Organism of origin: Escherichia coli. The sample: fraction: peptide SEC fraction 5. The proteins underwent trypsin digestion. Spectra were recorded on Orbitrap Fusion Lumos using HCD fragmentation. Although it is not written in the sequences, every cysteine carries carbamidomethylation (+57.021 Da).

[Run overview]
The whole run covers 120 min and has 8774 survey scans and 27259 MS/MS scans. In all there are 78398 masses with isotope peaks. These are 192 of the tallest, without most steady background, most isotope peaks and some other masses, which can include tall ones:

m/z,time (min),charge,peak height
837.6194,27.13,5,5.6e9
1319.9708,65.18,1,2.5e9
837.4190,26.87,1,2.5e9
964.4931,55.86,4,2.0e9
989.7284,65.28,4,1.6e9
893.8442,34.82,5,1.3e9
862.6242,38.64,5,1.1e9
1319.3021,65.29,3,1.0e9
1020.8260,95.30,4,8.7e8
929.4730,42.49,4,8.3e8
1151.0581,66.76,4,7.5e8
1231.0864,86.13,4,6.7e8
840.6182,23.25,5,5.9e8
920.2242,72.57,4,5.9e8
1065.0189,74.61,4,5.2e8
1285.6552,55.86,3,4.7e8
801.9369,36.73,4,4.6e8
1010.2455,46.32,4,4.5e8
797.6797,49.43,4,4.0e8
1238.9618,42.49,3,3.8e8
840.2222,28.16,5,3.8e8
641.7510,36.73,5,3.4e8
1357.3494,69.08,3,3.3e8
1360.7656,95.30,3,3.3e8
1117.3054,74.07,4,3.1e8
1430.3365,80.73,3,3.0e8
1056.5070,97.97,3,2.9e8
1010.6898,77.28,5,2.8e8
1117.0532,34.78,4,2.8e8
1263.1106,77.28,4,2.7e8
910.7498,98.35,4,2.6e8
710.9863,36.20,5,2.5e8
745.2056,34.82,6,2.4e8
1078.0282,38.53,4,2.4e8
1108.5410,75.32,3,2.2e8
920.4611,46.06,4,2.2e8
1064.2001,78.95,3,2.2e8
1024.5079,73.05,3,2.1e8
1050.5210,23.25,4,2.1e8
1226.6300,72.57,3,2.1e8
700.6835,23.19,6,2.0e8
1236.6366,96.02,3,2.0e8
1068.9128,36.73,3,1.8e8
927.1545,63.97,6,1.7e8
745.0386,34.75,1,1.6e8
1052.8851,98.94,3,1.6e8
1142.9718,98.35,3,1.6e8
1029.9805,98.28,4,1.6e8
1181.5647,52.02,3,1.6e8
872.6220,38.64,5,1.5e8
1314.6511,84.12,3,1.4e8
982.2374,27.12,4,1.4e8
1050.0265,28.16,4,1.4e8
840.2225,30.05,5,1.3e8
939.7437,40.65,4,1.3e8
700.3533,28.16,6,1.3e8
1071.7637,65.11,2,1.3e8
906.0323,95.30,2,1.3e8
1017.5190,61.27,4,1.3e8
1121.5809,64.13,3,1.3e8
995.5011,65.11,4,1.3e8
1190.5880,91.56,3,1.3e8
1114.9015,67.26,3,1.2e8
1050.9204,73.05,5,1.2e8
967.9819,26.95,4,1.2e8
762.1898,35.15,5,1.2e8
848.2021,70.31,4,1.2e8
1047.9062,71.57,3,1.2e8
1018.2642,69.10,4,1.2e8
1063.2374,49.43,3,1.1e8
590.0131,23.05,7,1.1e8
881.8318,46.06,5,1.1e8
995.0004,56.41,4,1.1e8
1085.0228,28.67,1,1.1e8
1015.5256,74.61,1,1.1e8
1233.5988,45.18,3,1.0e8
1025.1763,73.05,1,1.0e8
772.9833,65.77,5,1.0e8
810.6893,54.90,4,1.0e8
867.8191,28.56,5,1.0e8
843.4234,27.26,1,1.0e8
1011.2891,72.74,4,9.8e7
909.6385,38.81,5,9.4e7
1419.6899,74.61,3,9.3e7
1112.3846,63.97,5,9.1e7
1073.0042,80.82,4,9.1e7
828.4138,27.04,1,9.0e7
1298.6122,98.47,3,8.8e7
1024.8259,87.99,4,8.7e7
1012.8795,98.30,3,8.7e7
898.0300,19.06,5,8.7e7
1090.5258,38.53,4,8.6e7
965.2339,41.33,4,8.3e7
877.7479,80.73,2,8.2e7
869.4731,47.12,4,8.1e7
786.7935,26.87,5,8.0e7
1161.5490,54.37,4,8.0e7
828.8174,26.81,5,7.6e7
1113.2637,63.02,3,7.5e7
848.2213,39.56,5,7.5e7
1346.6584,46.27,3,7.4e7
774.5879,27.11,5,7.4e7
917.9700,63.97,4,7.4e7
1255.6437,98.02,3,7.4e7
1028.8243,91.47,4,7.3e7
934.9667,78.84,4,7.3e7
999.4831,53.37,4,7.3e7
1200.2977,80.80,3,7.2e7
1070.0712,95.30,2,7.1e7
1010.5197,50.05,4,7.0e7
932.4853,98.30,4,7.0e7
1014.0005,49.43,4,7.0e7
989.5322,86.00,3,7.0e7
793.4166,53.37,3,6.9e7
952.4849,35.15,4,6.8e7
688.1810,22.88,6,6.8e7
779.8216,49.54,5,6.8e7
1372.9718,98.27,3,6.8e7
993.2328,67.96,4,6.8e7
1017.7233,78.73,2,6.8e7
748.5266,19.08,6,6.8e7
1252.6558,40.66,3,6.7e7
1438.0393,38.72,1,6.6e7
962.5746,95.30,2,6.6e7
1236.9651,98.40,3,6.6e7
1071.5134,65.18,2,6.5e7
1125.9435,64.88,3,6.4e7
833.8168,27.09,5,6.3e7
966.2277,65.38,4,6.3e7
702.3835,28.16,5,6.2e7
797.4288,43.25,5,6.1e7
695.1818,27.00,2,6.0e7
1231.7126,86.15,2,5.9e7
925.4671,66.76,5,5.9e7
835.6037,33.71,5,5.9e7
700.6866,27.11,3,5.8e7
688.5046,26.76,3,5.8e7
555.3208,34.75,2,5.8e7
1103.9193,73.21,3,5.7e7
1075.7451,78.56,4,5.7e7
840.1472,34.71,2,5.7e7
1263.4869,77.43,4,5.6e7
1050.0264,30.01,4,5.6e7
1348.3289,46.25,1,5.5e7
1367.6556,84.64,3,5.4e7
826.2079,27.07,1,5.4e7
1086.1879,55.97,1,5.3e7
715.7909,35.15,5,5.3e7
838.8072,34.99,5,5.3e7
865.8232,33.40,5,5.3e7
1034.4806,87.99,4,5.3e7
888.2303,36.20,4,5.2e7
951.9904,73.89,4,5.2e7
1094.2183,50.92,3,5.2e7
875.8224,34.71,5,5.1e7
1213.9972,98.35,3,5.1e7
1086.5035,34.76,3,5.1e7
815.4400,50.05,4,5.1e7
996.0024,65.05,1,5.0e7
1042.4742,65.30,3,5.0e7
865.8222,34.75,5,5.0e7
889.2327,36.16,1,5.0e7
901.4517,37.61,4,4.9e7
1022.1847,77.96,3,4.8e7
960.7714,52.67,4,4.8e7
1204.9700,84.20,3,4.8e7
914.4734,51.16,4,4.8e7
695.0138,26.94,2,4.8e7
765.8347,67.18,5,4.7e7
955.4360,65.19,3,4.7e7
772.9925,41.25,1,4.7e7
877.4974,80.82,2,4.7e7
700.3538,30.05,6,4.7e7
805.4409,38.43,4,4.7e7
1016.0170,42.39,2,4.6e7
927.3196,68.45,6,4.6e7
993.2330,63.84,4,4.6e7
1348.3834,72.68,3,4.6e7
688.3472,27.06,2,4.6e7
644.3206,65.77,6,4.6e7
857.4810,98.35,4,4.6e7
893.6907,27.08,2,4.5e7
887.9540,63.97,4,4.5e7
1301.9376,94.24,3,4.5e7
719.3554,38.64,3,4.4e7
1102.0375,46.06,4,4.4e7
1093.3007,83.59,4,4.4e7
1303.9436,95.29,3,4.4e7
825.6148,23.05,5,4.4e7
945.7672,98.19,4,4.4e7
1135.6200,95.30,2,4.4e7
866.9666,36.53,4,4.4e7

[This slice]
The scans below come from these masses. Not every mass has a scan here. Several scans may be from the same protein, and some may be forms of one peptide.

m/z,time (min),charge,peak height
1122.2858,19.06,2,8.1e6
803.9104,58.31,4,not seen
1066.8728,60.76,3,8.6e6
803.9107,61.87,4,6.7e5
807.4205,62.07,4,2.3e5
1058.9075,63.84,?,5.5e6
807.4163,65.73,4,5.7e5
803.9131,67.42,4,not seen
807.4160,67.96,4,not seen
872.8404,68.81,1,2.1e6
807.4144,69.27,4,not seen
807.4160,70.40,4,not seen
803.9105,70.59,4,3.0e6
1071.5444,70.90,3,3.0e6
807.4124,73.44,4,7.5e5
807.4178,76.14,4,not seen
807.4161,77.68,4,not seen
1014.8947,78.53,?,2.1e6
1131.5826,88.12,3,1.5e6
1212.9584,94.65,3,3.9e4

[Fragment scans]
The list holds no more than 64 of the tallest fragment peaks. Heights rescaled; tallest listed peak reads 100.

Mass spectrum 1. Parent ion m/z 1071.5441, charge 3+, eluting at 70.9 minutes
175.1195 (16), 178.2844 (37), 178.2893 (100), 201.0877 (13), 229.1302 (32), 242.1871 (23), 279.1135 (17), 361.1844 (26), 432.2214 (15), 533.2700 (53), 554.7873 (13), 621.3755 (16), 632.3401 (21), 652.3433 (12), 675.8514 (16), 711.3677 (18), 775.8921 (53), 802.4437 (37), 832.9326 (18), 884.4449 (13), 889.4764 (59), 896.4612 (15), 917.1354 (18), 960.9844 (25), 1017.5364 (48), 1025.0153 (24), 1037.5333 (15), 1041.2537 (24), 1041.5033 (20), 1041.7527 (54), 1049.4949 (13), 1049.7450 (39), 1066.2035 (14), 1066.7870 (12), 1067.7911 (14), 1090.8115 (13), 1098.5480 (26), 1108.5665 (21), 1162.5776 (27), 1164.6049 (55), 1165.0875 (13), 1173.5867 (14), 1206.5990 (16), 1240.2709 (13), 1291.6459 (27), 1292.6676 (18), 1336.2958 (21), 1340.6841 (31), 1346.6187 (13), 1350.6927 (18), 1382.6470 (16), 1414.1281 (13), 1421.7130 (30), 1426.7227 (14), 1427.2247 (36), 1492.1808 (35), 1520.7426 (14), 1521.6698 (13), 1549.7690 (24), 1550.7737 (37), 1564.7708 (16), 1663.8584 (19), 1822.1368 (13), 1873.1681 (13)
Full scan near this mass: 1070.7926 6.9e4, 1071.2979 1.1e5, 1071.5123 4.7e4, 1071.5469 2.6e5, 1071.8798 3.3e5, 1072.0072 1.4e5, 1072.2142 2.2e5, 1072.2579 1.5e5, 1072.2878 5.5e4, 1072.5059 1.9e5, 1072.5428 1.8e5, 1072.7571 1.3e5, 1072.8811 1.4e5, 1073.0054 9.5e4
Best hit: KHEIISEAEAE(+14.02)VAEIQEQFQSGLVTAGER (0.80); else KHEIISEAEAEVAE(+14.02)IQEQFQSGLVTAGER (0.05); else anything else (0.15)
The doubt is over which residue is modified.
Peak labels, assuming the first:
m/z 889.4764: y9
m/z 1164.6049: y11
m/z 775.8921: b14++
m/z 533.2700: y5
m/z 1017.5364: y10
m/z 1550.7737: b14
m/z 802.4437: y8
m/z 1427.2247: b26++ M+1
m/z 1340.6841: b24++
m/z 1162.5776: b20++
m/z 1098.5480: b19++
m/z 361.1844: y3
m/z 960.9844: b17++
m/z 1549.7690: y14
m/z 1025.0153: b18++
m/z 632.3401: y6
m/z 1108.5665: b10
m/z 1663.8584: b15
m/z 1292.6676: y12
m/z 1350.6927: b12
m/z 711.3677: b13++
m/z 675.8514: b12++
m/z 175.1195: y1
m/z 621.3755: b5
m/z 432.2214: y4
m/z 1037.5333: b9
m/z 896.4612: b16++
m/z 1426.7227: b26++
m/z 201.0877: internal EA
m/z 554.7873: b10++

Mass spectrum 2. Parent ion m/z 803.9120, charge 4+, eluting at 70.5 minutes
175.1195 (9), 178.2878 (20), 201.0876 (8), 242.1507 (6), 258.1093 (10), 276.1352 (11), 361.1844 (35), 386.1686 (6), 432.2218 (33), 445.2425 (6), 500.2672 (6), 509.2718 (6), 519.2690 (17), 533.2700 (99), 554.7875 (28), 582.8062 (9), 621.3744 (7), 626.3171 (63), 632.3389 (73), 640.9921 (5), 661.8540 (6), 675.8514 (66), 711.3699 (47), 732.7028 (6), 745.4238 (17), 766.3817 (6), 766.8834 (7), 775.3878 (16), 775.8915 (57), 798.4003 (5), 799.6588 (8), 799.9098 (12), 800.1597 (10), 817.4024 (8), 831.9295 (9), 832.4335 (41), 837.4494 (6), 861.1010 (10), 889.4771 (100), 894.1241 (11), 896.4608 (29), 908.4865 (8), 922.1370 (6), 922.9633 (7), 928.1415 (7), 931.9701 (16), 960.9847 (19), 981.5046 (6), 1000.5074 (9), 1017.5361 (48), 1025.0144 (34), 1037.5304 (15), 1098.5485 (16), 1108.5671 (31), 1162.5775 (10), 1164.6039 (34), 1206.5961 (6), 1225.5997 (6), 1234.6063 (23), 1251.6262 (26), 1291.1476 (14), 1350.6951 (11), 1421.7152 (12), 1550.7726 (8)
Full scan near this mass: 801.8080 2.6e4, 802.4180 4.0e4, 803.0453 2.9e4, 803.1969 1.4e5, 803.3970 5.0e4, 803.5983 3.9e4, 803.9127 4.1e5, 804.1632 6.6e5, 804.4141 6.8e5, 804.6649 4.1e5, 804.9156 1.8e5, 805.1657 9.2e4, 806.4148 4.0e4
Best hit: KHEIISEAEAE(+14.02)VAEIQEQFQSGLVTAGER (0.90)
Peak labels:
m/z 889.4771: y9
m/z 533.2700: y5
m/z 632.3389: y6
m/z 675.8514: b12++
m/z 626.3171: b11++
m/z 775.8915: b14++
m/z 1017.5361: y10
m/z 711.3699: b13++
m/z 832.4335: b15++
m/z 361.1844: y3
m/z 1164.6039: y11
m/z 1025.0144: b18++
m/z 432.2218: y4
m/z 1108.5671: b10
m/z 896.4608: b16++
m/z 554.7875: b10++
m/z 1251.6262: b11
m/z 1234.6063: b22++
m/z 960.9847: b17++
m/z 745.4238: y7
m/z 519.2690: b9++
m/z 775.3878: y14++
m/z 1098.5485: b19++
m/z 931.9701: y17++
m/z 1037.5304: b9
m/z 1291.1476: b23++
m/z 799.9098: prec-NH3++++ M+1
m/z 276.1352: internal QF
m/z 1350.6951: b12
m/z 894.1241: b24+++
m/z 861.1010: b23+++
m/z 800.1597: prec-NH3++++ M+2
m/z 258.1093: internal QE
m/z 1162.5775: b20++
m/z 831.9295: y15++
m/z 175.1195: y1
m/z 1000.5074: y10-NH3
m/z 582.8062: y11++
m/z 201.0876: internal EA
m/z 1550.7726: b14
m/z 799.6588: prec-NH3++++
m/z 908.4865: b8
m/z 621.3744: b5
m/z 766.8834: b14-H2O++
m/z 922.9633: y17-H2O++
m/z 981.5046: y18++
m/z 386.1686: internal QEQ
m/z 500.2672: y10-H2O++
m/z 1225.5997: b22-H2O++
m/z 766.3817: y14-H2O++
m/z 509.2718: y10++
m/z 732.7028: b19+++
m/z 837.4494: b7
m/z 242.1507: internal IQ
m/z 445.2425: y9++
m/z 640.9921: b17+++

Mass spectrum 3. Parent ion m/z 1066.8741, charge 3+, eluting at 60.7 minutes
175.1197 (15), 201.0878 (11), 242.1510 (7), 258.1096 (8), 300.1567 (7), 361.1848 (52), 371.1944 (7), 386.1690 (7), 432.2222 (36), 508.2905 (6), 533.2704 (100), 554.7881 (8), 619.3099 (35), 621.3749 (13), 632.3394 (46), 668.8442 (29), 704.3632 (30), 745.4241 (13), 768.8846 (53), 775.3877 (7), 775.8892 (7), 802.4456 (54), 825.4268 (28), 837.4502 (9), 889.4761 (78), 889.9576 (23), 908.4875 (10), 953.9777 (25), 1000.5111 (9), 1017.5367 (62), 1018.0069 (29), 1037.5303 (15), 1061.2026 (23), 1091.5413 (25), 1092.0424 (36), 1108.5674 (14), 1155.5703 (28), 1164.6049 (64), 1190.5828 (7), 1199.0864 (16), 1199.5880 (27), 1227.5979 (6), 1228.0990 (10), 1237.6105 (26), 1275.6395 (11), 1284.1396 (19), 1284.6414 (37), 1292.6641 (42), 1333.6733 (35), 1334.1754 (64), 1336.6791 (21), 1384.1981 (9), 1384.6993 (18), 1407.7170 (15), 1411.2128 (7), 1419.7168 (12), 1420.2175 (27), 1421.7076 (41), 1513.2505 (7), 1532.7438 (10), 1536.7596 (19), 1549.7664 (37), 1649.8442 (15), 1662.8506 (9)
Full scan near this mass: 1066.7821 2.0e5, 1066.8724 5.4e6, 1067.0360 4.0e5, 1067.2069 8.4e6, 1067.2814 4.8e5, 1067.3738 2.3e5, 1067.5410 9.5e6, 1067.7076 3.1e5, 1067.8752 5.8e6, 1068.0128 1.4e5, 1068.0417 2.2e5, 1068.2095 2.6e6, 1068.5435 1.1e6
Against scan 2, this peptide measures about 14.02 Da lighter. Shared peaks include that scan's y4, y5, y6, y7, y9, y10, y11 and y14++. Shifted by that mass, divided by the ion's charge: scan 2's b11 to 1237.6105, b11++ to 619.3099, b12 to 1336.6791, b12++ to 668.8442, b13++ to 704.3632.
Best hit: KHEIISEAEAEVAEIQEQFQSGLVTAGER (0.99)
Peak labels:
m/z 533.2704: y5
m/z 889.4761: y9
m/z 1164.6049: y11
m/z 1334.1754: b24++ M+1
m/z 1017.5367: y10
m/z 802.4456: y8
m/z 768.8846: b14++
m/z 361.1848: y3
m/z 632.3394: y6
m/z 1292.6641: y12
m/z 1421.7076: y13
m/z 1549.7664: y14
m/z 1284.6414: b23++ M+1
m/z 1092.0424: b19++ M+1
m/z 432.2222: y4
m/z 1333.6733: b24++
m/z 619.3099: b11++
m/z 704.3632: b13++
m/z 1018.0069: b18++
m/z 668.8442: b12++
m/z 825.4268: b15++
m/z 1155.5703: b20++
m/z 1199.5880: b21++ M+1
m/z 1420.2175: b26++ M+1
m/z 1237.6105: b11
m/z 1091.5413: b19++
m/z 953.9777: b17++
m/z 1061.2026: prec-NH3+++
m/z 1336.6791: b12
m/z 1536.7596: b14
m/z 1284.1396: b23++
m/z 1384.6993: b25++ M+1
m/z 1199.0864: b21++
m/z 1037.5303: b9
m/z 1649.8442: b15
m/z 1407.7170: b13
m/z 175.1197: y1
m/z 1108.5674: b10
m/z 745.4241: y7
m/z 621.3749: b5
m/z 1419.7168: b26++
m/z 1275.6395: y12-NH3
m/z 201.0878: internal EA
m/z 1228.0990: b22++ M+1
m/z 1532.7438: y14-NH3
m/z 908.4875: b8
m/z 1384.1981: b25++
m/z 1662.8506: y15
m/z 1000.5111: y10-NH3
m/z 837.4502: b7
m/z 554.7881: b10++
m/z 258.1096: internal QE
m/z 775.8892: y14++ M+1
m/z 386.1690: internal QEQ
m/z 1411.2128: b26-NH3++
m/z 371.1944: internal EIQ
m/z 242.1510: internal IQ
m/z 1190.5828: b21-NH3++
m/z 300.1567: internal AEV
m/z 775.3877: y14++
m/z 508.2905: b4
m/z 1227.5979: b22++

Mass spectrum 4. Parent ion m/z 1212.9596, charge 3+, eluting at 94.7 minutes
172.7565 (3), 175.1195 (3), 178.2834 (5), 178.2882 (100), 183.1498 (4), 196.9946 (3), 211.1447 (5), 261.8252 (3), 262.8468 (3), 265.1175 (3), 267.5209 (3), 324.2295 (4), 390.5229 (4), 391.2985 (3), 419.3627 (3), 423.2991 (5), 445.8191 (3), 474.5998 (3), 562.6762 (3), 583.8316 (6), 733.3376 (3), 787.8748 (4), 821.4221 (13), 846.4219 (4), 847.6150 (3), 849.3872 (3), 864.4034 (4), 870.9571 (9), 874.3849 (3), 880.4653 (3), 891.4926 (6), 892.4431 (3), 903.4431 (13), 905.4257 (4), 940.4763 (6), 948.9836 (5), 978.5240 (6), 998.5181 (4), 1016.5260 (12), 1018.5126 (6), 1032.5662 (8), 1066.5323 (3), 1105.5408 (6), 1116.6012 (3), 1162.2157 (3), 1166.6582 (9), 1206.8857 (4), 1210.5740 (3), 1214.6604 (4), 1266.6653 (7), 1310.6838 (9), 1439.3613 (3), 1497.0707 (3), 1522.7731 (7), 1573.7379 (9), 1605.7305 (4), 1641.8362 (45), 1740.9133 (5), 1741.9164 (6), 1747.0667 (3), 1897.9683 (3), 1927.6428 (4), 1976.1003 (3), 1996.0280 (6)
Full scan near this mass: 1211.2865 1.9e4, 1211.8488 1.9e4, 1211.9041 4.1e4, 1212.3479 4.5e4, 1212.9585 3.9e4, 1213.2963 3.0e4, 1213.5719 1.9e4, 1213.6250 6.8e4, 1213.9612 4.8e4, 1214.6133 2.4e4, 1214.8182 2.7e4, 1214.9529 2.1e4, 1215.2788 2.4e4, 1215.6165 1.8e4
Best hit: LMMSTNNILSPANGEPIIVPSQDVVLGLYYMTR (0.90)
Peak labels:
m/z 1641.8362: y14
m/z 903.4431: y7
m/z 821.4221: y14++
m/z 1016.5260: y8
m/z 1573.7379: b15
m/z 870.9571: y15++
m/z 1032.5662: y18++
m/z 1266.6653: y23++
m/z 1741.9164: y15 M+1
m/z 1018.5126: b9
m/z 1996.0280: b19
m/z 1105.5408: b10
m/z 1740.9133: y15
m/z 423.2991: internal PIIV
m/z 846.4219: y6
m/z 324.2295: internal PII
m/z 905.4257: b8
m/z 1214.6604: y10
m/z 998.5181: y8-H2O
m/z 1116.6012: y20-H2O++
m/z 733.3376: y5
m/z 175.1195: y1

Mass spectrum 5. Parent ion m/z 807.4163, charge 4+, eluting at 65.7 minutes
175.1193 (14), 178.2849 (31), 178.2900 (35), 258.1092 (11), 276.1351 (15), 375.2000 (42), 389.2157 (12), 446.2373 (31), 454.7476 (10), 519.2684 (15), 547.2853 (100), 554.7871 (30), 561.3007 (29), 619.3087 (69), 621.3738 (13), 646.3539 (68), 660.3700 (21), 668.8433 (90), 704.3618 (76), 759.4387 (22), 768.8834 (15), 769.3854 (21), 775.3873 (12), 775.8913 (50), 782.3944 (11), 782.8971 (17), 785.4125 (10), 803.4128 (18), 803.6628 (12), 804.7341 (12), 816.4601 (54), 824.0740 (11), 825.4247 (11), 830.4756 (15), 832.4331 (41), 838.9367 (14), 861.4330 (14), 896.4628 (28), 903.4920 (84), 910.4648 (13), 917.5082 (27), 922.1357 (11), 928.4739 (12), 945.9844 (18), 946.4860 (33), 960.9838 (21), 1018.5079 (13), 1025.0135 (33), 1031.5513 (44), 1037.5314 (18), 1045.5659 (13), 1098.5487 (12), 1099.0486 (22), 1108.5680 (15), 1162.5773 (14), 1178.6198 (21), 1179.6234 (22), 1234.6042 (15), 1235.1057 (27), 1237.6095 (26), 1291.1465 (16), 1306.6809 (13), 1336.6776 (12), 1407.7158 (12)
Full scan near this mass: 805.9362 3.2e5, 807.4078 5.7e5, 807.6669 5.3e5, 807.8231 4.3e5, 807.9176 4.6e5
Compared with scan 2, the neutral mass is about 14.02 Da heavier. The peaks in common include that scan's b16++, b17++, b18++, b19++, b20++, b22++, b23++ and y1. Shifted by that mass: scan 2's y3 to 375.2000, y4 to 446.2373, y5 to 547.2853, y6 to 646.3539, y7 to 759.4387.
Best hit: KHEIISEAEAEVAE(+14.02)IQEQFQSGLVTAGE(+14.02)R (0.90)
Peak labels:
m/z 547.2853: y5
m/z 668.8433: b12++
m/z 903.4920: y9
m/z 704.3618: b13++
m/z 619.3087: b11++
m/z 646.3539: y6
m/z 816.4601: y8
m/z 775.8913: b14++
m/z 1031.5513: y10
m/z 375.2000: y3
m/z 832.4331: b15++
m/z 1025.0135: b18++
m/z 946.4860: y17++ M+1
m/z 446.2373: y4
m/z 554.7871: b10++
m/z 896.4628: b16++
m/z 1235.1057: b22++ M+1
m/z 1237.6095: b11
m/z 759.4387: y7
m/z 1099.0486: b19++ M+1
m/z 1179.6234: y11 M+1
m/z 960.9838: b17++
m/z 1178.6198: y11
m/z 1037.5314: b9
m/z 945.9844: y17++
m/z 782.8971: y14++ M+1
m/z 1291.1465: b23++
m/z 519.2684: b9++
m/z 276.1351: internal QF
m/z 1108.5680: b10
m/z 1234.6042: b22++
m/z 1162.5773: b20++
m/z 838.9367: y15++
m/z 175.1193: y1
m/z 621.3738: b5
m/z 1306.6809: y12
m/z 910.4648: y16++
m/z 775.3873: b20+++
m/z 1407.7158: b13
m/z 1336.6776: b12
m/z 1098.5487: b19++
m/z 258.1092: internal QE
m/z 782.3944: y14++
m/z 454.7476: b8++

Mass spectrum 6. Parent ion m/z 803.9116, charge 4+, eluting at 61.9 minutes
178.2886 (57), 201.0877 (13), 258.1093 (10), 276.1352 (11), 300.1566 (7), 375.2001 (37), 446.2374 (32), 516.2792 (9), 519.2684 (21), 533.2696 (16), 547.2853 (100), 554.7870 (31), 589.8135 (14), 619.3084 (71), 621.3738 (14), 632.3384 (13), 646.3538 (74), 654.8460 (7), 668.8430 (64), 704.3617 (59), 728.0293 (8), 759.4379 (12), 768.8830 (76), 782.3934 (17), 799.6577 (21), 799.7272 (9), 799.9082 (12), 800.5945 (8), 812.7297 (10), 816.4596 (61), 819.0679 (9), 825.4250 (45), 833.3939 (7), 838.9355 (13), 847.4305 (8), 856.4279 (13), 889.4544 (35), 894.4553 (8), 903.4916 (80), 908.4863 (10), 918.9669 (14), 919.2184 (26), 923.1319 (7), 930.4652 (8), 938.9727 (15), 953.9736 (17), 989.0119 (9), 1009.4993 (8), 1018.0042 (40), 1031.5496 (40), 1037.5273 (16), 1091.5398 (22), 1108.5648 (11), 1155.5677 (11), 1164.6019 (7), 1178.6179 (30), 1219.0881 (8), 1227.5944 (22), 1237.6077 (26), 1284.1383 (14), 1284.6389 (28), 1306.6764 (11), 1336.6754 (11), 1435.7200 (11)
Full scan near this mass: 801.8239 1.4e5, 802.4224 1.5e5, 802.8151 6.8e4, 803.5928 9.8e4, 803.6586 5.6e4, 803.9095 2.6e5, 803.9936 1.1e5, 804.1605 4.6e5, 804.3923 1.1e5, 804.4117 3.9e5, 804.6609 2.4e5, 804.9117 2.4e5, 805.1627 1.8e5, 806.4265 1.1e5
Same precursor as scan 2, but 9 min earlier. A modification may sit on another residue here, which would move the fragments between the two sites. Shared peaks include scan 2's b5, b8, b9, b9++, b10 and b10++.
Best hit: KHEIISEAEAEVAEIQEQFQSGLVTAGE(+14.02)R (0.85); else anything else (0.15)
Peak labels:
m/z 547.2853: y5
m/z 903.4916: y9
m/z 768.8830: b14++
m/z 646.3538: y6
m/z 619.3084: b11++
m/z 668.8430: b12++
m/z 816.4596: y8
m/z 704.3617: b13++
m/z 825.4250: b15++
m/z 1018.0042: b18++
m/z 1031.5496: y10
m/z 375.2001: y3
m/z 889.4544: b16++
m/z 446.2374: y4
m/z 554.7870: b10++
m/z 1178.6179: y11
m/z 1284.6389: b23++ M+1
m/z 1237.6077: b11
m/z 1227.5944: b22++
m/z 1091.5398: b19++
m/z 519.2684: b9++
m/z 799.6577: prec-NH3++++
m/z 782.3934: y14++
m/z 953.9736: b17++
m/z 1037.5273: b9
m/z 938.9727: y17++
m/z 1284.1383: b23++
m/z 621.3738: b5
m/z 589.8135: y11++
m/z 838.9355: y15++
m/z 856.4279: b23+++
m/z 201.0877: internal EA
m/z 799.9082: prec-NH3++++ M+1
m/z 759.4379: y7
m/z 1336.6754: b12
m/z 1155.5677: b20++
m/z 276.1352: internal QF
m/z 1435.7200: y13
m/z 1108.5648: b10
m/z 1306.6764: y12
m/z 908.4863: b8
m/z 258.1093: internal QE
m/z 516.2792: y10++
m/z 799.7272: b21+++
m/z 894.4553: y16-H2O++
m/z 1219.0881: b22-NH3++
m/z 728.0293: b19+++
m/z 930.4652: y17-NH3++
m/z 1009.4993: b18-NH3++
m/z 300.1566: internal AEV
m/z 923.1319: b25+++

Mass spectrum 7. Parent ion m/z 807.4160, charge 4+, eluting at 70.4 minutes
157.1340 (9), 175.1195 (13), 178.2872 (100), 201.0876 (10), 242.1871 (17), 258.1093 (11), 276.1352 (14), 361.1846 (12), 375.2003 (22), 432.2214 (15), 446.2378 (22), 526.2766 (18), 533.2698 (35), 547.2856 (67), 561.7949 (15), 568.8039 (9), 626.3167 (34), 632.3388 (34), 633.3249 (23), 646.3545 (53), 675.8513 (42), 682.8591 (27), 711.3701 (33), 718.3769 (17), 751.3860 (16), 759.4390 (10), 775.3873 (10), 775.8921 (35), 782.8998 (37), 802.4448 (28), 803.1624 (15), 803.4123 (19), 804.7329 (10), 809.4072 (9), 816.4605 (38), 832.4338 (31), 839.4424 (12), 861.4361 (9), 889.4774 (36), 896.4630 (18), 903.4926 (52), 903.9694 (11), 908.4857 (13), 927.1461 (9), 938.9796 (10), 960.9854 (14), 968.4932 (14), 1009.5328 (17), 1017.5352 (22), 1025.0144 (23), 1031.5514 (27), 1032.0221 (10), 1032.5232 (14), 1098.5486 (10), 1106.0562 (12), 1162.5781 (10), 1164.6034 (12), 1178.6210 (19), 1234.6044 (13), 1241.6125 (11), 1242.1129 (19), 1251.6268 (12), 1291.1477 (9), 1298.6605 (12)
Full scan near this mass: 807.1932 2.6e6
Same precursor as scan 5, but 5 min later. A modification may sit on another residue here, which would move the fragments between the two sites. The peaks in common include scan 5's y4, y5, y6, y7, y8, y9, y10 and y11.
Best hit: KHEIISEAE(+14.02)AEVAEIQEQFQSGLVTAGE(+14.02)R (0.65); else KHE(+14.02)IISEAEAEVAEIQEQFQSGLVTAGE(+14.02)R (0.10); else KHEIISE(+14.02)AEAEVAEIQEQFQSGLVTAGE(+14.02)R (0.10); else anything else (0.15)
The doubt is over which residue is modified.
Peak labels, assuming the first:
m/z 547.2856: y5
m/z 646.3545: y6
m/z 903.4926: y9
m/z 675.8513: b12++
m/z 816.4605: y8
m/z 775.8921: b14++
m/z 626.3167: b11++
m/z 711.3701: b13++
m/z 832.4338: b15++
m/z 1031.5514: y10
m/z 1025.0144: b18++
m/z 375.2003: y3
m/z 446.2378: y4
m/z 803.4123: prec-NH3++++ M+1
m/z 1178.6210: y11
m/z 896.4630: b16++
m/z 526.2766: b9++
m/z 561.7949: b10++
m/z 803.1624: prec-NH3++++
m/z 276.1352: internal QF
m/z 960.9854: b17++
m/z 908.4857: b8
m/z 1234.6044: b22++
m/z 175.1195: y1
m/z 1251.6268: b11
m/z 258.1093: internal QE
m/z 759.4390: y7
m/z 775.3873: b20+++
m/z 1162.5781: b20++
m/z 938.9796: y17++
m/z 1098.5486: b19++
m/z 201.0876: internal EA
m/z 1291.1477: b23++

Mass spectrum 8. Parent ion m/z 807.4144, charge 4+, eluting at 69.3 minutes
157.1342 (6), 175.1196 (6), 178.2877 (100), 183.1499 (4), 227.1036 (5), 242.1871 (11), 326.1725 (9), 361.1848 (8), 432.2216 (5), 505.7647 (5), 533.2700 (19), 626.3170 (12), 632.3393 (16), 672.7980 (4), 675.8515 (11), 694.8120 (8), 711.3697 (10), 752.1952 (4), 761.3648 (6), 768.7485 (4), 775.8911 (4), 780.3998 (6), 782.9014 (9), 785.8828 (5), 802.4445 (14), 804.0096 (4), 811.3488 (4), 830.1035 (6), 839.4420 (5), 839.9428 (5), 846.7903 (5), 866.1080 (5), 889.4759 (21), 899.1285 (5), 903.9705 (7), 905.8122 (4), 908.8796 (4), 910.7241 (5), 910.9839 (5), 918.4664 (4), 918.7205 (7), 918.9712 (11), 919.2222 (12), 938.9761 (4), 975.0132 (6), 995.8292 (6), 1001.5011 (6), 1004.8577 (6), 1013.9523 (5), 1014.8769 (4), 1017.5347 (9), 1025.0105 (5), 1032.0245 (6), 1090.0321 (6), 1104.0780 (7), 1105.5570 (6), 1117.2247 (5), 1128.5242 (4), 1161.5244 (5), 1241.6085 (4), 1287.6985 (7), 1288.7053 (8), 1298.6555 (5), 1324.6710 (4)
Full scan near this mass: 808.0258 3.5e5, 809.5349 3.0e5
Best hit: KHEIISE(+14.02)AEAEVAE(+14.02)IQEQFQSGLVTAGER (0.10); else KHE(+14.02)IISEAEAEVAE(+14.02)IQEQFQSGLVTAGER (0.10); else KHEIISEAE(+14.02)AEVAE(+14.02)IQEQFQSGLVTAGER (0.10); else KHEIISEAEAE(+14.02)VAE(+14.02)IQEQFQSGLVTAGER (0.10); else anything else (0.60)
The doubt is over which residue is modified.
Peak labels, assuming the first:
m/z 889.4759: y9
m/z 533.2700: y5
m/z 632.3393: y6
m/z 802.4445: y8
m/z 626.3170: b11++
m/z 675.8515: b12++
m/z 711.3697: b13++
m/z 782.9014: b14++
m/z 1017.5347: y10
m/z 361.1848: y3
m/z 1105.5570: b19++
m/z 175.1196: y1
m/z 1032.0245: b18++
m/z 839.9428: b15++ M+1
m/z 432.2216: y4
m/z 839.4420: b15++
m/z 938.9761: y17++
m/z 1241.6085: b22++

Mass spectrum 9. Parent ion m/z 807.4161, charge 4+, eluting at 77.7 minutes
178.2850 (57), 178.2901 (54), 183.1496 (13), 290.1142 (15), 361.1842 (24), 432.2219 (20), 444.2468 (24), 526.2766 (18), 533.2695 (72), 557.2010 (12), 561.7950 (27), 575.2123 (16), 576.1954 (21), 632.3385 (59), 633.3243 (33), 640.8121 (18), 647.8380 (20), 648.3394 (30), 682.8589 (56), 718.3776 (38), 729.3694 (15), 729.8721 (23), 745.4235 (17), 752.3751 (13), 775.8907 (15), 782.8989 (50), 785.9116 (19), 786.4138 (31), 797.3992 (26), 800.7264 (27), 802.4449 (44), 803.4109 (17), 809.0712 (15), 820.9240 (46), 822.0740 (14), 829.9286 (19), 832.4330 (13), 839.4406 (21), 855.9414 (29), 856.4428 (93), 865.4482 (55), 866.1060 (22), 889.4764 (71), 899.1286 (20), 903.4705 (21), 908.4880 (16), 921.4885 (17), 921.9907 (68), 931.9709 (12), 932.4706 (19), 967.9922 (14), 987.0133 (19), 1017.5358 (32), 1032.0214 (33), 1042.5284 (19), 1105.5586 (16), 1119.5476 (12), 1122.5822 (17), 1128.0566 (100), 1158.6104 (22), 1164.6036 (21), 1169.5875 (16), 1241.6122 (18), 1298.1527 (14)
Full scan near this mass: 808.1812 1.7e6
Compared with scan 2, the neutral mass is about 14.02 Da heavier. Recurring here: scan 2's y4, y5, y6, y7, y9, y10, y11 and y17++. Shifted by that mass, divided by the ion's charge: scan 2's b9++ to 526.2766, b10 to 1122.5822, b10++ to 561.7950, b11++ to 633.3243, b12++ to 682.8589.
Best hit: KHEIISEAE(+14.02)AE(+14.02)VAEIQEQFQSGLVTAGER (0.60); else KHE(+14.02)IISEAEAE(+14.02)VAEIQEQFQSGLVTAGER (0.10); else KHEIISE(+14.02)AEAE(+14.02)VAEIQEQFQSGLVTAGER (0.10); else anything else (0.20)
The doubt is over which residue is modified.
Peak labels, assuming the first:
m/z 533.2695: y5
m/z 889.4764: y9
m/z 632.3385: y6
m/z 682.8589: b12++
m/z 782.8989: b14++
m/z 802.4449: y8
m/z 718.3776: b13++
m/z 633.3243: b11++
m/z 1032.0214: b18++
m/z 1017.5358: y10
m/z 561.7950: b10++
m/z 361.1842: y3
m/z 839.4406: b15++
m/z 1164.6036: y11
m/z 903.4705: b16++
m/z 432.2219: y4
m/z 932.4706: b25+++
m/z 526.2766: b9++
m/z 1241.6122: b22++
m/z 745.4235: y7
m/z 1122.5822: b10
m/z 1105.5586: b19++
m/z 908.4880: b8
m/z 1169.5875: b20++
m/z 809.0712: b21+++
m/z 967.9922: b17++
m/z 1298.1527: b23++
m/z 931.9709: y17++

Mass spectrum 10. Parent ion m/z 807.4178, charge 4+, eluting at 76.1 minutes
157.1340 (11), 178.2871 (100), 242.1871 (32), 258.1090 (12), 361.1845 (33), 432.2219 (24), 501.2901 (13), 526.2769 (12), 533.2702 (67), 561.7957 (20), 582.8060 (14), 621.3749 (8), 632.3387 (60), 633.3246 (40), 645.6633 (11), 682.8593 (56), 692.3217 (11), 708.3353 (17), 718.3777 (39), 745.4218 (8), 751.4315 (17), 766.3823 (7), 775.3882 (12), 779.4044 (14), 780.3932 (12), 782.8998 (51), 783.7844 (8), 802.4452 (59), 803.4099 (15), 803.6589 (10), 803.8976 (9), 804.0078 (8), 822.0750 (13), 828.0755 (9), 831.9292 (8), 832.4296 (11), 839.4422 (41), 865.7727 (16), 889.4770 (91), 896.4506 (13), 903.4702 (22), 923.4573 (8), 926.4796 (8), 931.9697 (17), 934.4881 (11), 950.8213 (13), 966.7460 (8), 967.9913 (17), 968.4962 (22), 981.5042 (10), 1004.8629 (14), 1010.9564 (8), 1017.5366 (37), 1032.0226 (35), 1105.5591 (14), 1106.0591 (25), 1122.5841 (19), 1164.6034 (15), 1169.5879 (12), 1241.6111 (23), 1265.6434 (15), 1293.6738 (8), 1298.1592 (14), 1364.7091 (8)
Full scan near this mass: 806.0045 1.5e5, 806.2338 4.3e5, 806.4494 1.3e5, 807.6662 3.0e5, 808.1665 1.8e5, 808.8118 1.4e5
Best hit: KHEIISE(+14.02)AEAE(+14.02)VAEIQEQFQSGLVTAGER (0.40); else KHEIISEAE(+14.02)AE(+14.02)VAEIQEQFQSGLVTAGER (0.40); else anything else (0.20)
The doubt is over which residue is modified.
Peak labels, assuming the first:
m/z 889.4770: y9
m/z 533.2702: y5
m/z 632.3387: y6
m/z 802.4452: y8
m/z 682.8593: b12++
m/z 782.8998: b14++
m/z 839.4422: b15++
m/z 633.3246: b11++
m/z 718.3777: b13++
m/z 1017.5366: y10
m/z 1032.0226: b18++
m/z 361.1845: y3
m/z 1106.0591: b19++ M+1
m/z 432.2219: y4
m/z 1241.6111: b22++
m/z 968.4962: b17++ M+1
m/z 903.4702: b16++
m/z 561.7957: b10++
m/z 1122.5841: b10
m/z 931.9697: y17++
m/z 967.9913: b17++
m/z 865.7727: b23+++
m/z 1164.6034: y11
m/z 1265.6434: b11
m/z 1298.1592: b23++
m/z 582.8060: y11++
m/z 1105.5591: b19++
m/z 896.4506: y16++
m/z 1169.5879: b20++
m/z 258.1090: internal QE
m/z 775.3882: y14++
m/z 526.2769: b9++
m/z 832.4296: y15++ M+1
m/z 645.6633: b17+++
m/z 981.5042: y18++
m/z 828.0755: b22+++
m/z 1364.7091: b12
m/z 923.4573: y17-NH3++
m/z 831.9292: y15++
m/z 745.4218: y7
m/z 621.3749: b5
m/z 766.3823: y14-H2O++

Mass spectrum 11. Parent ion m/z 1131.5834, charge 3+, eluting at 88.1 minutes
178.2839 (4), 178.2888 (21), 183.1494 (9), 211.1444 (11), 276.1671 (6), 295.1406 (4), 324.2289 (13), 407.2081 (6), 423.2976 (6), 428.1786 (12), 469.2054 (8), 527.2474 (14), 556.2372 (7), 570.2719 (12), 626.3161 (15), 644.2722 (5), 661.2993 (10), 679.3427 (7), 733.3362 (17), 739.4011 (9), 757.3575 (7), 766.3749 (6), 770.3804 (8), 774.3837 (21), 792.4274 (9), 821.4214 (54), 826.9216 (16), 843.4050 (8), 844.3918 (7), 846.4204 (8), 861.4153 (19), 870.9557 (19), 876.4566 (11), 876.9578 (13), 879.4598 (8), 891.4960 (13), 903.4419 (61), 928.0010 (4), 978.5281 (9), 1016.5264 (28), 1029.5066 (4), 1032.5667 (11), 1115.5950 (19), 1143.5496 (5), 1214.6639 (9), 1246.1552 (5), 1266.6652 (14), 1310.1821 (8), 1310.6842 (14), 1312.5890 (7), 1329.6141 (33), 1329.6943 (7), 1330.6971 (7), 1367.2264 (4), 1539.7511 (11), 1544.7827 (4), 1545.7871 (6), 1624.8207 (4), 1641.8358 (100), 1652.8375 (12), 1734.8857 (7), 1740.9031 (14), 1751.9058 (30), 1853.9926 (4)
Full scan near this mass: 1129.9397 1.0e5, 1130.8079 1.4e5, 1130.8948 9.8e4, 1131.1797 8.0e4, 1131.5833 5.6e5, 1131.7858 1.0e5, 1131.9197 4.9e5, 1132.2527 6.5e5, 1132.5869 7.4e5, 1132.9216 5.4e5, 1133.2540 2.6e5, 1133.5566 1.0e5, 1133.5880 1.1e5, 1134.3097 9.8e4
Against scan 4, this peptide measures about 244.13 Da lighter. Recurring here: scan 4's y8, y10, y14, y14++, y15, y15++, y18++ and y23++. Shifted by that mass: that scan's b8 to 661.2993 (b6 here), b9 to 774.3837 (b7 here), b10 to 861.4153 (b8 here), b15 to 1329.6141 (b13 here), b19 to 1751.9058 (b17 here).
Best hit: MSTNNILSPANGEPIIVPSQDVVLGLYYMTR (0.99)
Peak labels:
m/z 1641.8358: y14
m/z 903.4419: y7
m/z 821.4214: y14++
m/z 1329.6141: b13
m/z 1751.9058: b17
m/z 1016.5264: y8
m/z 774.3837: b7
m/z 861.4153: b8
m/z 1115.5950: y9
m/z 870.9557: y15++
m/z 733.3362: y5
m/z 626.3161: internal PSQDVV
m/z 1310.6842: y24++ M+1
m/z 527.2474: internal PSQDV
m/z 1740.9031: y15
m/z 1266.6652: y23++
m/z 324.2289: internal PII
m/z 428.1786: internal PSQD
m/z 1652.8375: b16
m/z 570.2719: y4
m/z 1539.7511: b15
m/z 1032.5667: y18++
m/z 211.1444: internal PI
m/z 661.2993: b6
m/z 1214.6639: y10
m/z 183.1494: internal PI-CO
m/z 846.4204: y6
m/z 469.2054: internal PANGE
m/z 1310.1821: y24++
m/z 843.4050: b8-H2O
m/z 1312.5890: b13-NH3
m/z 757.3575: b7-NH3
m/z 844.3918: b8-NH3
m/z 1734.8857: b17-NH3
m/z 1330.6971: y11 M+1
m/z 1329.6943: y11
m/z 407.2081: y3
m/z 423.2976: internal PIIV
m/z 1545.7871: y13 M+1
m/z 276.1671: y2
m/z 1143.5496: b11
m/z 644.2722: b6-NH3
m/z 1544.7827: y13
m/z 1029.5066: b10
m/z 1624.8207: y14-NH3
m/z 1853.9926: y16

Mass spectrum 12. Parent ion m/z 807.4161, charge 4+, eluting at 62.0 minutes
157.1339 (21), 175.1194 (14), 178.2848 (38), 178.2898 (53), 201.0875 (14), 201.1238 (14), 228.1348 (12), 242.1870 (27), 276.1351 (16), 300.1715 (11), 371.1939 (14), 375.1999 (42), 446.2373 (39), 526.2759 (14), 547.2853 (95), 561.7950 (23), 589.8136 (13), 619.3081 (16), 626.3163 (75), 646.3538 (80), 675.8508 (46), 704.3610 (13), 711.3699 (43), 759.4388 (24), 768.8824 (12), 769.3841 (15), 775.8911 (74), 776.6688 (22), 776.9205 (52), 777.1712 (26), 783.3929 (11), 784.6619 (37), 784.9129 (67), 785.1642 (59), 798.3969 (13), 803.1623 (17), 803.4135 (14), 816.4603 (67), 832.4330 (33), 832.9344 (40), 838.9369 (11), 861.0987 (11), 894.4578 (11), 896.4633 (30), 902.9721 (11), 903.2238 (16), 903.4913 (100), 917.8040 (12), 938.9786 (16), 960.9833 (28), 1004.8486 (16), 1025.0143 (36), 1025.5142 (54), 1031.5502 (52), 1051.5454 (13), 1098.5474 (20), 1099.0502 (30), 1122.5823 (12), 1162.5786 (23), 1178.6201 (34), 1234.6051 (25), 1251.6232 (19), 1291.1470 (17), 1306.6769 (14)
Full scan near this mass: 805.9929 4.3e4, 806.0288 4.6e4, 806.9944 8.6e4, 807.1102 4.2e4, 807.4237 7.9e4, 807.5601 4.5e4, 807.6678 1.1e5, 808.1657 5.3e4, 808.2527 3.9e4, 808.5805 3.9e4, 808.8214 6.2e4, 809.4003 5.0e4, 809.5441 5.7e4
Best hit: KHE(+14.02)IISEAEAEVAEIQEQFQSGLVTAGE(+14.02)R (0.25); else KHEIISE(+14.02)AEAEVAEIQEQFQSGLVTAGE(+14.02)R (0.25); else KHEIISEAE(+14.02)AEVAEIQEQFQSGLVTAGE(+14.02)R (0.25); else K(+14.02)HEIISEAEAEVAEIQEQFQSGLVTAGE(+14.02)R (0.05)
The doubt is over which residue is modified.
Peak labels, assuming the first:
m/z 903.4913: y9
m/z 547.2853: y5
m/z 646.3538: y6
m/z 626.3163: b11++
m/z 775.8911: b14++
m/z 816.4603: y8
m/z 1025.5142: b18++ M+1
m/z 1031.5502: y10
m/z 675.8508: b12++
m/z 711.3699: b13++
m/z 375.1999: y3
m/z 832.9344: b15++ M+1
m/z 446.2373: y4
m/z 1025.0143: b18++
m/z 1178.6201: y11
m/z 832.4330: b15++
m/z 1099.0502: b19++ M+1
m/z 896.4633: b16++
m/z 960.9833: b17++
m/z 1234.6051: b22++
m/z 759.4388: y7
m/z 561.7950: b10++
m/z 1162.5786: b20++
m/z 1098.5474: b19++
m/z 1251.6232: b11
m/z 803.1623: prec-NH3++++
m/z 1291.1470: b23++
m/z 276.1351: internal QF
m/z 938.9786: y17++
m/z 175.1194: y1
m/z 526.2759: b9++
m/z 803.4135: prec-NH3++++ M+1
m/z 201.0875: internal EA
m/z 201.1238: internal IS
m/z 371.1939: internal EIQ
m/z 1306.6769: y12
m/z 1051.5454: b9
m/z 589.8136: y11++
m/z 1122.5823: b10
m/z 300.1715: y2-H2O
m/z 838.9369: y15++
m/z 894.4578: y16-H2O++
m/z 861.0987: b23+++

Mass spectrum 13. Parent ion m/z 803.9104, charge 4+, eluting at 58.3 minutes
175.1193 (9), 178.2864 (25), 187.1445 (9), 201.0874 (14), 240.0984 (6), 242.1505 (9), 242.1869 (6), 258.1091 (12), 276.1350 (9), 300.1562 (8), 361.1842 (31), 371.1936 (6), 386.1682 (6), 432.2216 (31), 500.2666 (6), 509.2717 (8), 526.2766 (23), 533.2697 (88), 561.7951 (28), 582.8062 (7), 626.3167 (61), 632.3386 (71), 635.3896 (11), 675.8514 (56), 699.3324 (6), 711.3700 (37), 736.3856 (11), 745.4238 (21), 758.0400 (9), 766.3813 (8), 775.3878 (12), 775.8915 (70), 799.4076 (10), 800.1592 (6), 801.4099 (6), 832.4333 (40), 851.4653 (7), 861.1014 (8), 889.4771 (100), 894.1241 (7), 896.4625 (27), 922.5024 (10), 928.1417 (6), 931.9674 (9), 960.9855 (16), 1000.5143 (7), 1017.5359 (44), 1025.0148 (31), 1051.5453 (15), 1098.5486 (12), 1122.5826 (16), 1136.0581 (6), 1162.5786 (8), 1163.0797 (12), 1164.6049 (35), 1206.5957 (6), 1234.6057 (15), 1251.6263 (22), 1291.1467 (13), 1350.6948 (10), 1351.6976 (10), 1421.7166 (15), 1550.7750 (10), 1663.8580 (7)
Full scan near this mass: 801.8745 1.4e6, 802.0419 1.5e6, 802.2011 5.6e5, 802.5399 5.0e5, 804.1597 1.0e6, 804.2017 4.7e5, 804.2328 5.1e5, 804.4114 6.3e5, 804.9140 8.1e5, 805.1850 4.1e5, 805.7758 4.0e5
Same precursor as scan 2, but 12 min earlier. A modification may sit on another residue here, which would move the fragments between the two sites. Recurring here: that scan's y7, y9, y10, y10++, y11, y11++, y14++ and y17++.
Best hit: KHE(+14.02)IISEAEAEVAEIQEQFQSGLVTAGER (0.65); else K(+14.02)HEIISEAEAEVAEIQEQFQSGLVTAGER (0.15); else KHEIISE(+14.02)AEAEVAEIQEQFQSGLVTAGER (0.05); else anything else (0.15)
The doubt is over which residue is modified.
Peak labels, assuming the first:
m/z 889.4771: y9
m/z 533.2697: y5
m/z 632.3386: y6
m/z 775.8915: b14++
m/z 626.3167: b11++
m/z 675.8514: b12++
m/z 1017.5359: y10
m/z 832.4333: b15++
m/z 711.3700: b13++
m/z 1164.6049: y11
m/z 361.1842: y3
m/z 432.2216: y4
m/z 1025.0148: b18++
m/z 561.7951: b10++
m/z 896.4625: b16++
m/z 526.2766: b9++
m/z 1251.6263: b11
m/z 745.4238: y7
m/z 1122.5826: b10
m/z 960.9855: b17++
m/z 1051.5453: b9
m/z 1234.6057: b22++
m/z 201.0874: internal EA
m/z 1291.1467: b23++
m/z 258.1091: internal QE
m/z 775.3878: y14++
m/z 1098.5486: b19++
m/z 1163.0797: b20++ M+1
m/z 635.3896: b5
m/z 922.5024: b8
m/z 1351.6976: b12 M+1
m/z 1350.6948: b12
m/z 799.4076: prec-H2O++++
m/z 1550.7750: b14
m/z 175.1193: y1
m/z 276.1350: internal QF
m/z 931.9674: y17++
m/z 242.1505: internal IQ
m/z 766.3813: y14-H2O++
m/z 509.2717: y10++
m/z 300.1562: internal AEV
m/z 1162.5786: b20++
m/z 861.1014: b23+++
m/z 851.4653: b7
m/z 1000.5143: y10-NH3
m/z 1663.8580: b15
m/z 894.1241: b24+++
m/z 582.8062: y11++
m/z 386.1682: internal QEQ
m/z 371.1936: internal EIQ
m/z 240.0984: internal QE-H2O
m/z 500.2666: y10-H2O++

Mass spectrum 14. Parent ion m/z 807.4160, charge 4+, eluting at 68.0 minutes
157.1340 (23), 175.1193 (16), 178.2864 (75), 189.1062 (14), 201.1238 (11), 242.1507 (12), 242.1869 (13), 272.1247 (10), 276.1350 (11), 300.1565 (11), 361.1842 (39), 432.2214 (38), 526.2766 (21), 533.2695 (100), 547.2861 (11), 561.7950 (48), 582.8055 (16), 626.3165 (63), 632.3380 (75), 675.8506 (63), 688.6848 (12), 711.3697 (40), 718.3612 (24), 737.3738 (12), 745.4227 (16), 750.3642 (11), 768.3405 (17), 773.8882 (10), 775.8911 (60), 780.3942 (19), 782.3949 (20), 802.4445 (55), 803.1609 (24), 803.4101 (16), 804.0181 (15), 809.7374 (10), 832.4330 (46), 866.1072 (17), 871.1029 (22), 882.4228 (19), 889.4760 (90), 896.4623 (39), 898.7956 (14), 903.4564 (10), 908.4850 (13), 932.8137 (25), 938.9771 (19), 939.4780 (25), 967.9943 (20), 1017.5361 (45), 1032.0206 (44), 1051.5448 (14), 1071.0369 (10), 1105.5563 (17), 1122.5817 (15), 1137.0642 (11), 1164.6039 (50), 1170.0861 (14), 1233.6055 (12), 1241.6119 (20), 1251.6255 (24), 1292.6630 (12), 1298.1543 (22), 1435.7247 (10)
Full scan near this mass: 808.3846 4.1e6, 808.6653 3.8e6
Same precursor as scan 5, but 2 min later. A modification may sit on another residue here, which would move the fragments between the two sites. Recurring here: scan 5's b14++, b15++, b16++, y1 and y14++.
Best hit: KHEIISEAE(+14.02)AEVAEIQE(+14.02)QFQSGLVTAGER (0.65); else KHE(+14.02)IISEAEAEVAEIQE(+14.02)QFQSGLVTAGER (0.10); else KHEIISE(+14.02)AEAEVAEIQE(+14.02)QFQSGLVTAGER (0.10); else anything else (0.15)
The doubt is over which residue is modified.
Peak labels, assuming the first:
m/z 533.2695: y5
m/z 889.4760: y9
m/z 632.3380: y6
m/z 675.8506: b12++
m/z 626.3165: b11++
m/z 775.8911: b14++
m/z 802.4445: y8
m/z 1164.6039: y11
m/z 561.7950: b10++
m/z 832.4330: b15++
m/z 1017.5361: y10
m/z 1032.0206: b18++
m/z 711.3697: b13++
m/z 361.1842: y3
m/z 896.4623: b16++
m/z 432.2214: y4
m/z 939.4780: y17++ M+1
m/z 803.1609: prec-NH3++++
m/z 718.3612: y13++
m/z 1251.6255: b11
m/z 1298.1543: b23++
m/z 526.2766: b9++
m/z 782.3949: y14++
m/z 967.9943: b17++
m/z 1241.6119: b22++
m/z 938.9771: y17++
m/z 1105.5563: b19++
m/z 803.4101: prec-NH3++++ M+1
m/z 745.4227: y7
m/z 175.1193: y1
m/z 582.8055: y11++
m/z 1122.5817: b10
m/z 1051.5448: b9
m/z 898.7956: b24+++
m/z 908.4850: b8
m/z 737.3738: b19+++
m/z 1233.6055: b11-H2O
m/z 1292.6630: y12
m/z 242.1507: internal IQ
m/z 300.1565: internal AEV
m/z 276.1350: internal QF
m/z 201.1238: internal IS
m/z 903.4564: y16++
m/z 272.1247: internal QE(+14.02)
m/z 773.8882: y14-NH3++
m/z 1435.7247: y13

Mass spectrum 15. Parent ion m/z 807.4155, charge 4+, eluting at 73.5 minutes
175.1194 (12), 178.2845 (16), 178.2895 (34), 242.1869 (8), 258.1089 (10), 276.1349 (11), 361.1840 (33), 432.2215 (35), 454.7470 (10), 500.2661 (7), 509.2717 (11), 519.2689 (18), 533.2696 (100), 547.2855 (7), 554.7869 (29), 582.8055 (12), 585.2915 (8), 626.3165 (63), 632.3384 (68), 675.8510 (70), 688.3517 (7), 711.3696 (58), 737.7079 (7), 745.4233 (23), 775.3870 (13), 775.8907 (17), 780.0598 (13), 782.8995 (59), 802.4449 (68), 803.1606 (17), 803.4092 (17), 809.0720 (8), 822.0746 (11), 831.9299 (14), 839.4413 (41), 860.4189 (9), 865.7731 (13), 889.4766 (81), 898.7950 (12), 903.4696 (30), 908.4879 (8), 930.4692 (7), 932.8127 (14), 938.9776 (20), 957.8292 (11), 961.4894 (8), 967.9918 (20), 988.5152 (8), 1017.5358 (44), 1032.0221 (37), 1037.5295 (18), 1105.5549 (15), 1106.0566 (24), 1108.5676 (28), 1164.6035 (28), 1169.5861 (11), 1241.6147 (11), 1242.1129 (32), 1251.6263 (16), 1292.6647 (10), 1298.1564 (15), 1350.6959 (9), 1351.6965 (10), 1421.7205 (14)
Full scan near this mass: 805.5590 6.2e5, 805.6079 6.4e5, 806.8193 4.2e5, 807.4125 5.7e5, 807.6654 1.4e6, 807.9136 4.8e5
The same precursor as scan 5, but 8 min later. A modification may sit on another residue here, which would move the fragments between the two sites. Shared peaks include that scan's b8++, b9, b9++, b10, b10++ and y1.
Best hit: KHEIISEAEAE(+14.02)VAE(+14.02)IQEQFQSGLVTAGER (0.85); else anything else (0.15)
Peak labels:
m/z 533.2696: y5
m/z 889.4766: y9
m/z 675.8510: b12++
m/z 632.3384: y6
m/z 802.4449: y8
m/z 626.3165: b11++
m/z 782.8995: b14++
m/z 711.3696: b13++
m/z 1017.5358: y10
m/z 839.4413: b15++
m/z 1032.0221: b18++
m/z 432.2215: y4
m/z 361.1840: y3
m/z 1242.1129: b22++ M+1
m/z 903.4696: b16++
m/z 554.7869: b10++
m/z 1108.5676: b10
m/z 1164.6035: y11
m/z 1106.0566: b19++ M+1
m/z 745.4233: y7
m/z 967.9918: b17++
m/z 938.9776: y17++
m/z 519.2689: b9++
m/z 1037.5295: b9
m/z 775.8907: y14++ M+1
m/z 803.4092: prec-NH3++++ M+1
m/z 803.1606: prec-NH3++++
m/z 1251.6263: b11
m/z 1298.1564: b23++
m/z 1105.5549: b19++
m/z 831.9299: y15++
m/z 1421.7205: b13
m/z 780.0598: b20+++
m/z 865.7731: b23+++
m/z 775.3870: y14++
m/z 175.1194: y1
m/z 898.7950: b24+++
m/z 582.8055: y11++
m/z 1241.6147: b22++
m/z 509.2717: y10++
m/z 1169.5861: b20++
m/z 276.1349: internal QF
m/z 258.1089: internal QE
m/z 1351.6965: b12 M+1
m/z 1292.6647: y12
m/z 454.7470: b8++
m/z 1350.6959: b12
m/z 988.5152: y18++
m/z 809.0720: b21+++
m/z 908.4879: b8
m/z 930.4692: y17-NH3++
m/z 500.2661: y10-H2O++
m/z 688.3517: b18+++

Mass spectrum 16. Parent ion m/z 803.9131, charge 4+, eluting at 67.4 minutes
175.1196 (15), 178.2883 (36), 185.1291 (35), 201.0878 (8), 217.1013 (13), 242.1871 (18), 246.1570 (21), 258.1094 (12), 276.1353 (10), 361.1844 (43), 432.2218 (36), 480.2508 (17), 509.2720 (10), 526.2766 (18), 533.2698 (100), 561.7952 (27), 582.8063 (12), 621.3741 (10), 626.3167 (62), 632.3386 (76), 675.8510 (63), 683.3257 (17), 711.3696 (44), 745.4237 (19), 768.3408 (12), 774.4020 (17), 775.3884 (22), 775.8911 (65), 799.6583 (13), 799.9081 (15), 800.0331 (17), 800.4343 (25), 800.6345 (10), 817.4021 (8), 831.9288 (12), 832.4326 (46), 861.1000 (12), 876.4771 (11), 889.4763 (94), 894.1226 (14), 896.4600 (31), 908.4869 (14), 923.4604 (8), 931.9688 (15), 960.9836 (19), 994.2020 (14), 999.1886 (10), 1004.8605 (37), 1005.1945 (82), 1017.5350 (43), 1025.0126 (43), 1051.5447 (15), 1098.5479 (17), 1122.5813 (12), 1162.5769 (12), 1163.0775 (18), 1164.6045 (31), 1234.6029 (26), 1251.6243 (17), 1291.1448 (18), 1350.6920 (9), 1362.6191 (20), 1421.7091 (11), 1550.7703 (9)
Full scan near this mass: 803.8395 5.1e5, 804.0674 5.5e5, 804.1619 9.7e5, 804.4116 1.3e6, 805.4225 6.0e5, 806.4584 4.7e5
The same precursor as scan 2, but 3 min earlier. A modification may sit on another residue here, which would move the fragments between the two sites. The peaks in common include scan 2's y9, y10, y10++, y11, y11++, y14++, y15++ and y17++.
Best hit: KHEIISEAE(+14.02)AEVAEIQEQFQSGLVTAGER (0.75); else KHEIISE(+14.02)AEAEVAEIQEQFQSGLVTAGER (0.10); else anything else (0.15)
The doubt is over which residue is modified.
Peak labels, assuming the first:
m/z 533.2698: y5
m/z 889.4763: y9
m/z 632.3386: y6
m/z 775.8911: b14++
m/z 675.8510: b12++
m/z 626.3167: b11++
m/z 832.4326: b15++
m/z 711.3696: b13++
m/z 1017.5350: y10
m/z 1025.0126: b18++
m/z 361.1844: y3
m/z 432.2218: y4
m/z 896.4600: b16++
m/z 1164.6045: y11
m/z 561.7952: b10++
m/z 1234.6029: b22++
m/z 775.3884: y14++
m/z 745.4237: y7
m/z 960.9836: b17++
m/z 1163.0775: b20++ M+1
m/z 526.2766: b9++
m/z 1291.1448: b23++
m/z 1251.6243: b11
m/z 1098.5479: b19++
m/z 1051.5447: b9
m/z 931.9688: y17++
m/z 175.1196: y1
m/z 799.9081: prec-NH3++++ M+1
m/z 908.4869: b8
m/z 894.1226: b24+++
m/z 799.6583: prec-NH3++++
m/z 861.1000: b23+++
m/z 1122.5813: b10
m/z 582.8063: y11++
m/z 258.1094: internal QE
m/z 831.9288: y15++
m/z 1162.5769: b20++
m/z 509.2720: y10++
m/z 621.3741: b5
m/z 276.1353: internal QF
m/z 1350.6920: b12
m/z 1550.7703: b14
m/z 923.4604: y17-NH3++
m/z 201.0878: internal EA

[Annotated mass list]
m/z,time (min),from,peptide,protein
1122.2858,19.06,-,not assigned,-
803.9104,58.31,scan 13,KHE(+14.02)IISEAEAEVAEIQEQFQSGLVTAGER (site uncertain),rpoC
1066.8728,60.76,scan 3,KHEIISEAEAEVAEIQEQFQSGLVTAGER,rpoC
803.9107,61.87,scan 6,KHEIISEAEAEVAEIQEQFQSGLVTAGE(+14.02)R,rpoC
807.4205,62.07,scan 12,KHE(+14.02)IISEAEAEVAEIQEQFQSGLVTAGE(+14.02)R (site uncertain),rpoC
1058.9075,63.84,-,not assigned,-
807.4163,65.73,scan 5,KHEIISEAEAEVAE(+14.02)IQEQFQSGLVTAGE(+14.02)R,rpoC
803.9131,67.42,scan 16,KHEIISEAE(+14.02)AEVAEIQEQFQSGLVTAGER (site uncertain),rpoC
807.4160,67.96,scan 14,KHEIISEAE(+14.02)AEVAEIQE(+14.02)QFQSGLVTAGER (site uncertain),rpoC
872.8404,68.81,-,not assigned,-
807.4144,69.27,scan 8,KHEIISE(+14.02)AEAEVAE(+14.02)IQEQFQSGLVTAGER (only a guess),"rpoC, if the peptide is right"
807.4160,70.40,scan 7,KHEIISEAE(+14.02)AEVAEIQEQFQSGLVTAGE(+14.02)R (site uncertain),rpoC
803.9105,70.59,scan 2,KHEIISEAEAE(+14.02)VAEIQEQFQSGLVTAGER,rpoC
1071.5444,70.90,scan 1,KHEIISEAEAE(+14.02)VAEIQEQFQSGLVTAGER (site uncertain),rpoC
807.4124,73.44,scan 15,KHEIISEAEAE(+14.02)VAE(+14.02)IQEQFQSGLVTAGER,rpoC
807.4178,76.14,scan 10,KHEIISE(+14.02)AEAE(+14.02)VAEIQEQFQSGLVTAGER (only a guess),"rpoC, if the peptide is right"
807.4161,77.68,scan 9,KHEIISEAE(+14.02)AE(+14.02)VAEIQEQFQSGLVTAGER (site uncertain),rpoC
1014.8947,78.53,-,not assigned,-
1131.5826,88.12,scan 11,MSTNNILSPANGEPIIVPSQDVVLGLYYMTR,rpoC
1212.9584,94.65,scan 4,LMMSTNNILSPANGEPIIVPSQDVVLGLYYMTR,rpoC

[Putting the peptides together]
- Scans 1, 2, 3, 4, 5, 6, 7, 9, 11, 12, 13, 14, 15 and 16: 3 peptides of DNA-directed RNA polymerase subunit beta' (rpoC, P0A8T8). These scans cover residues 483-515 and 650-678 of its 1407 residues. Scans 8 and 10 may belong here too.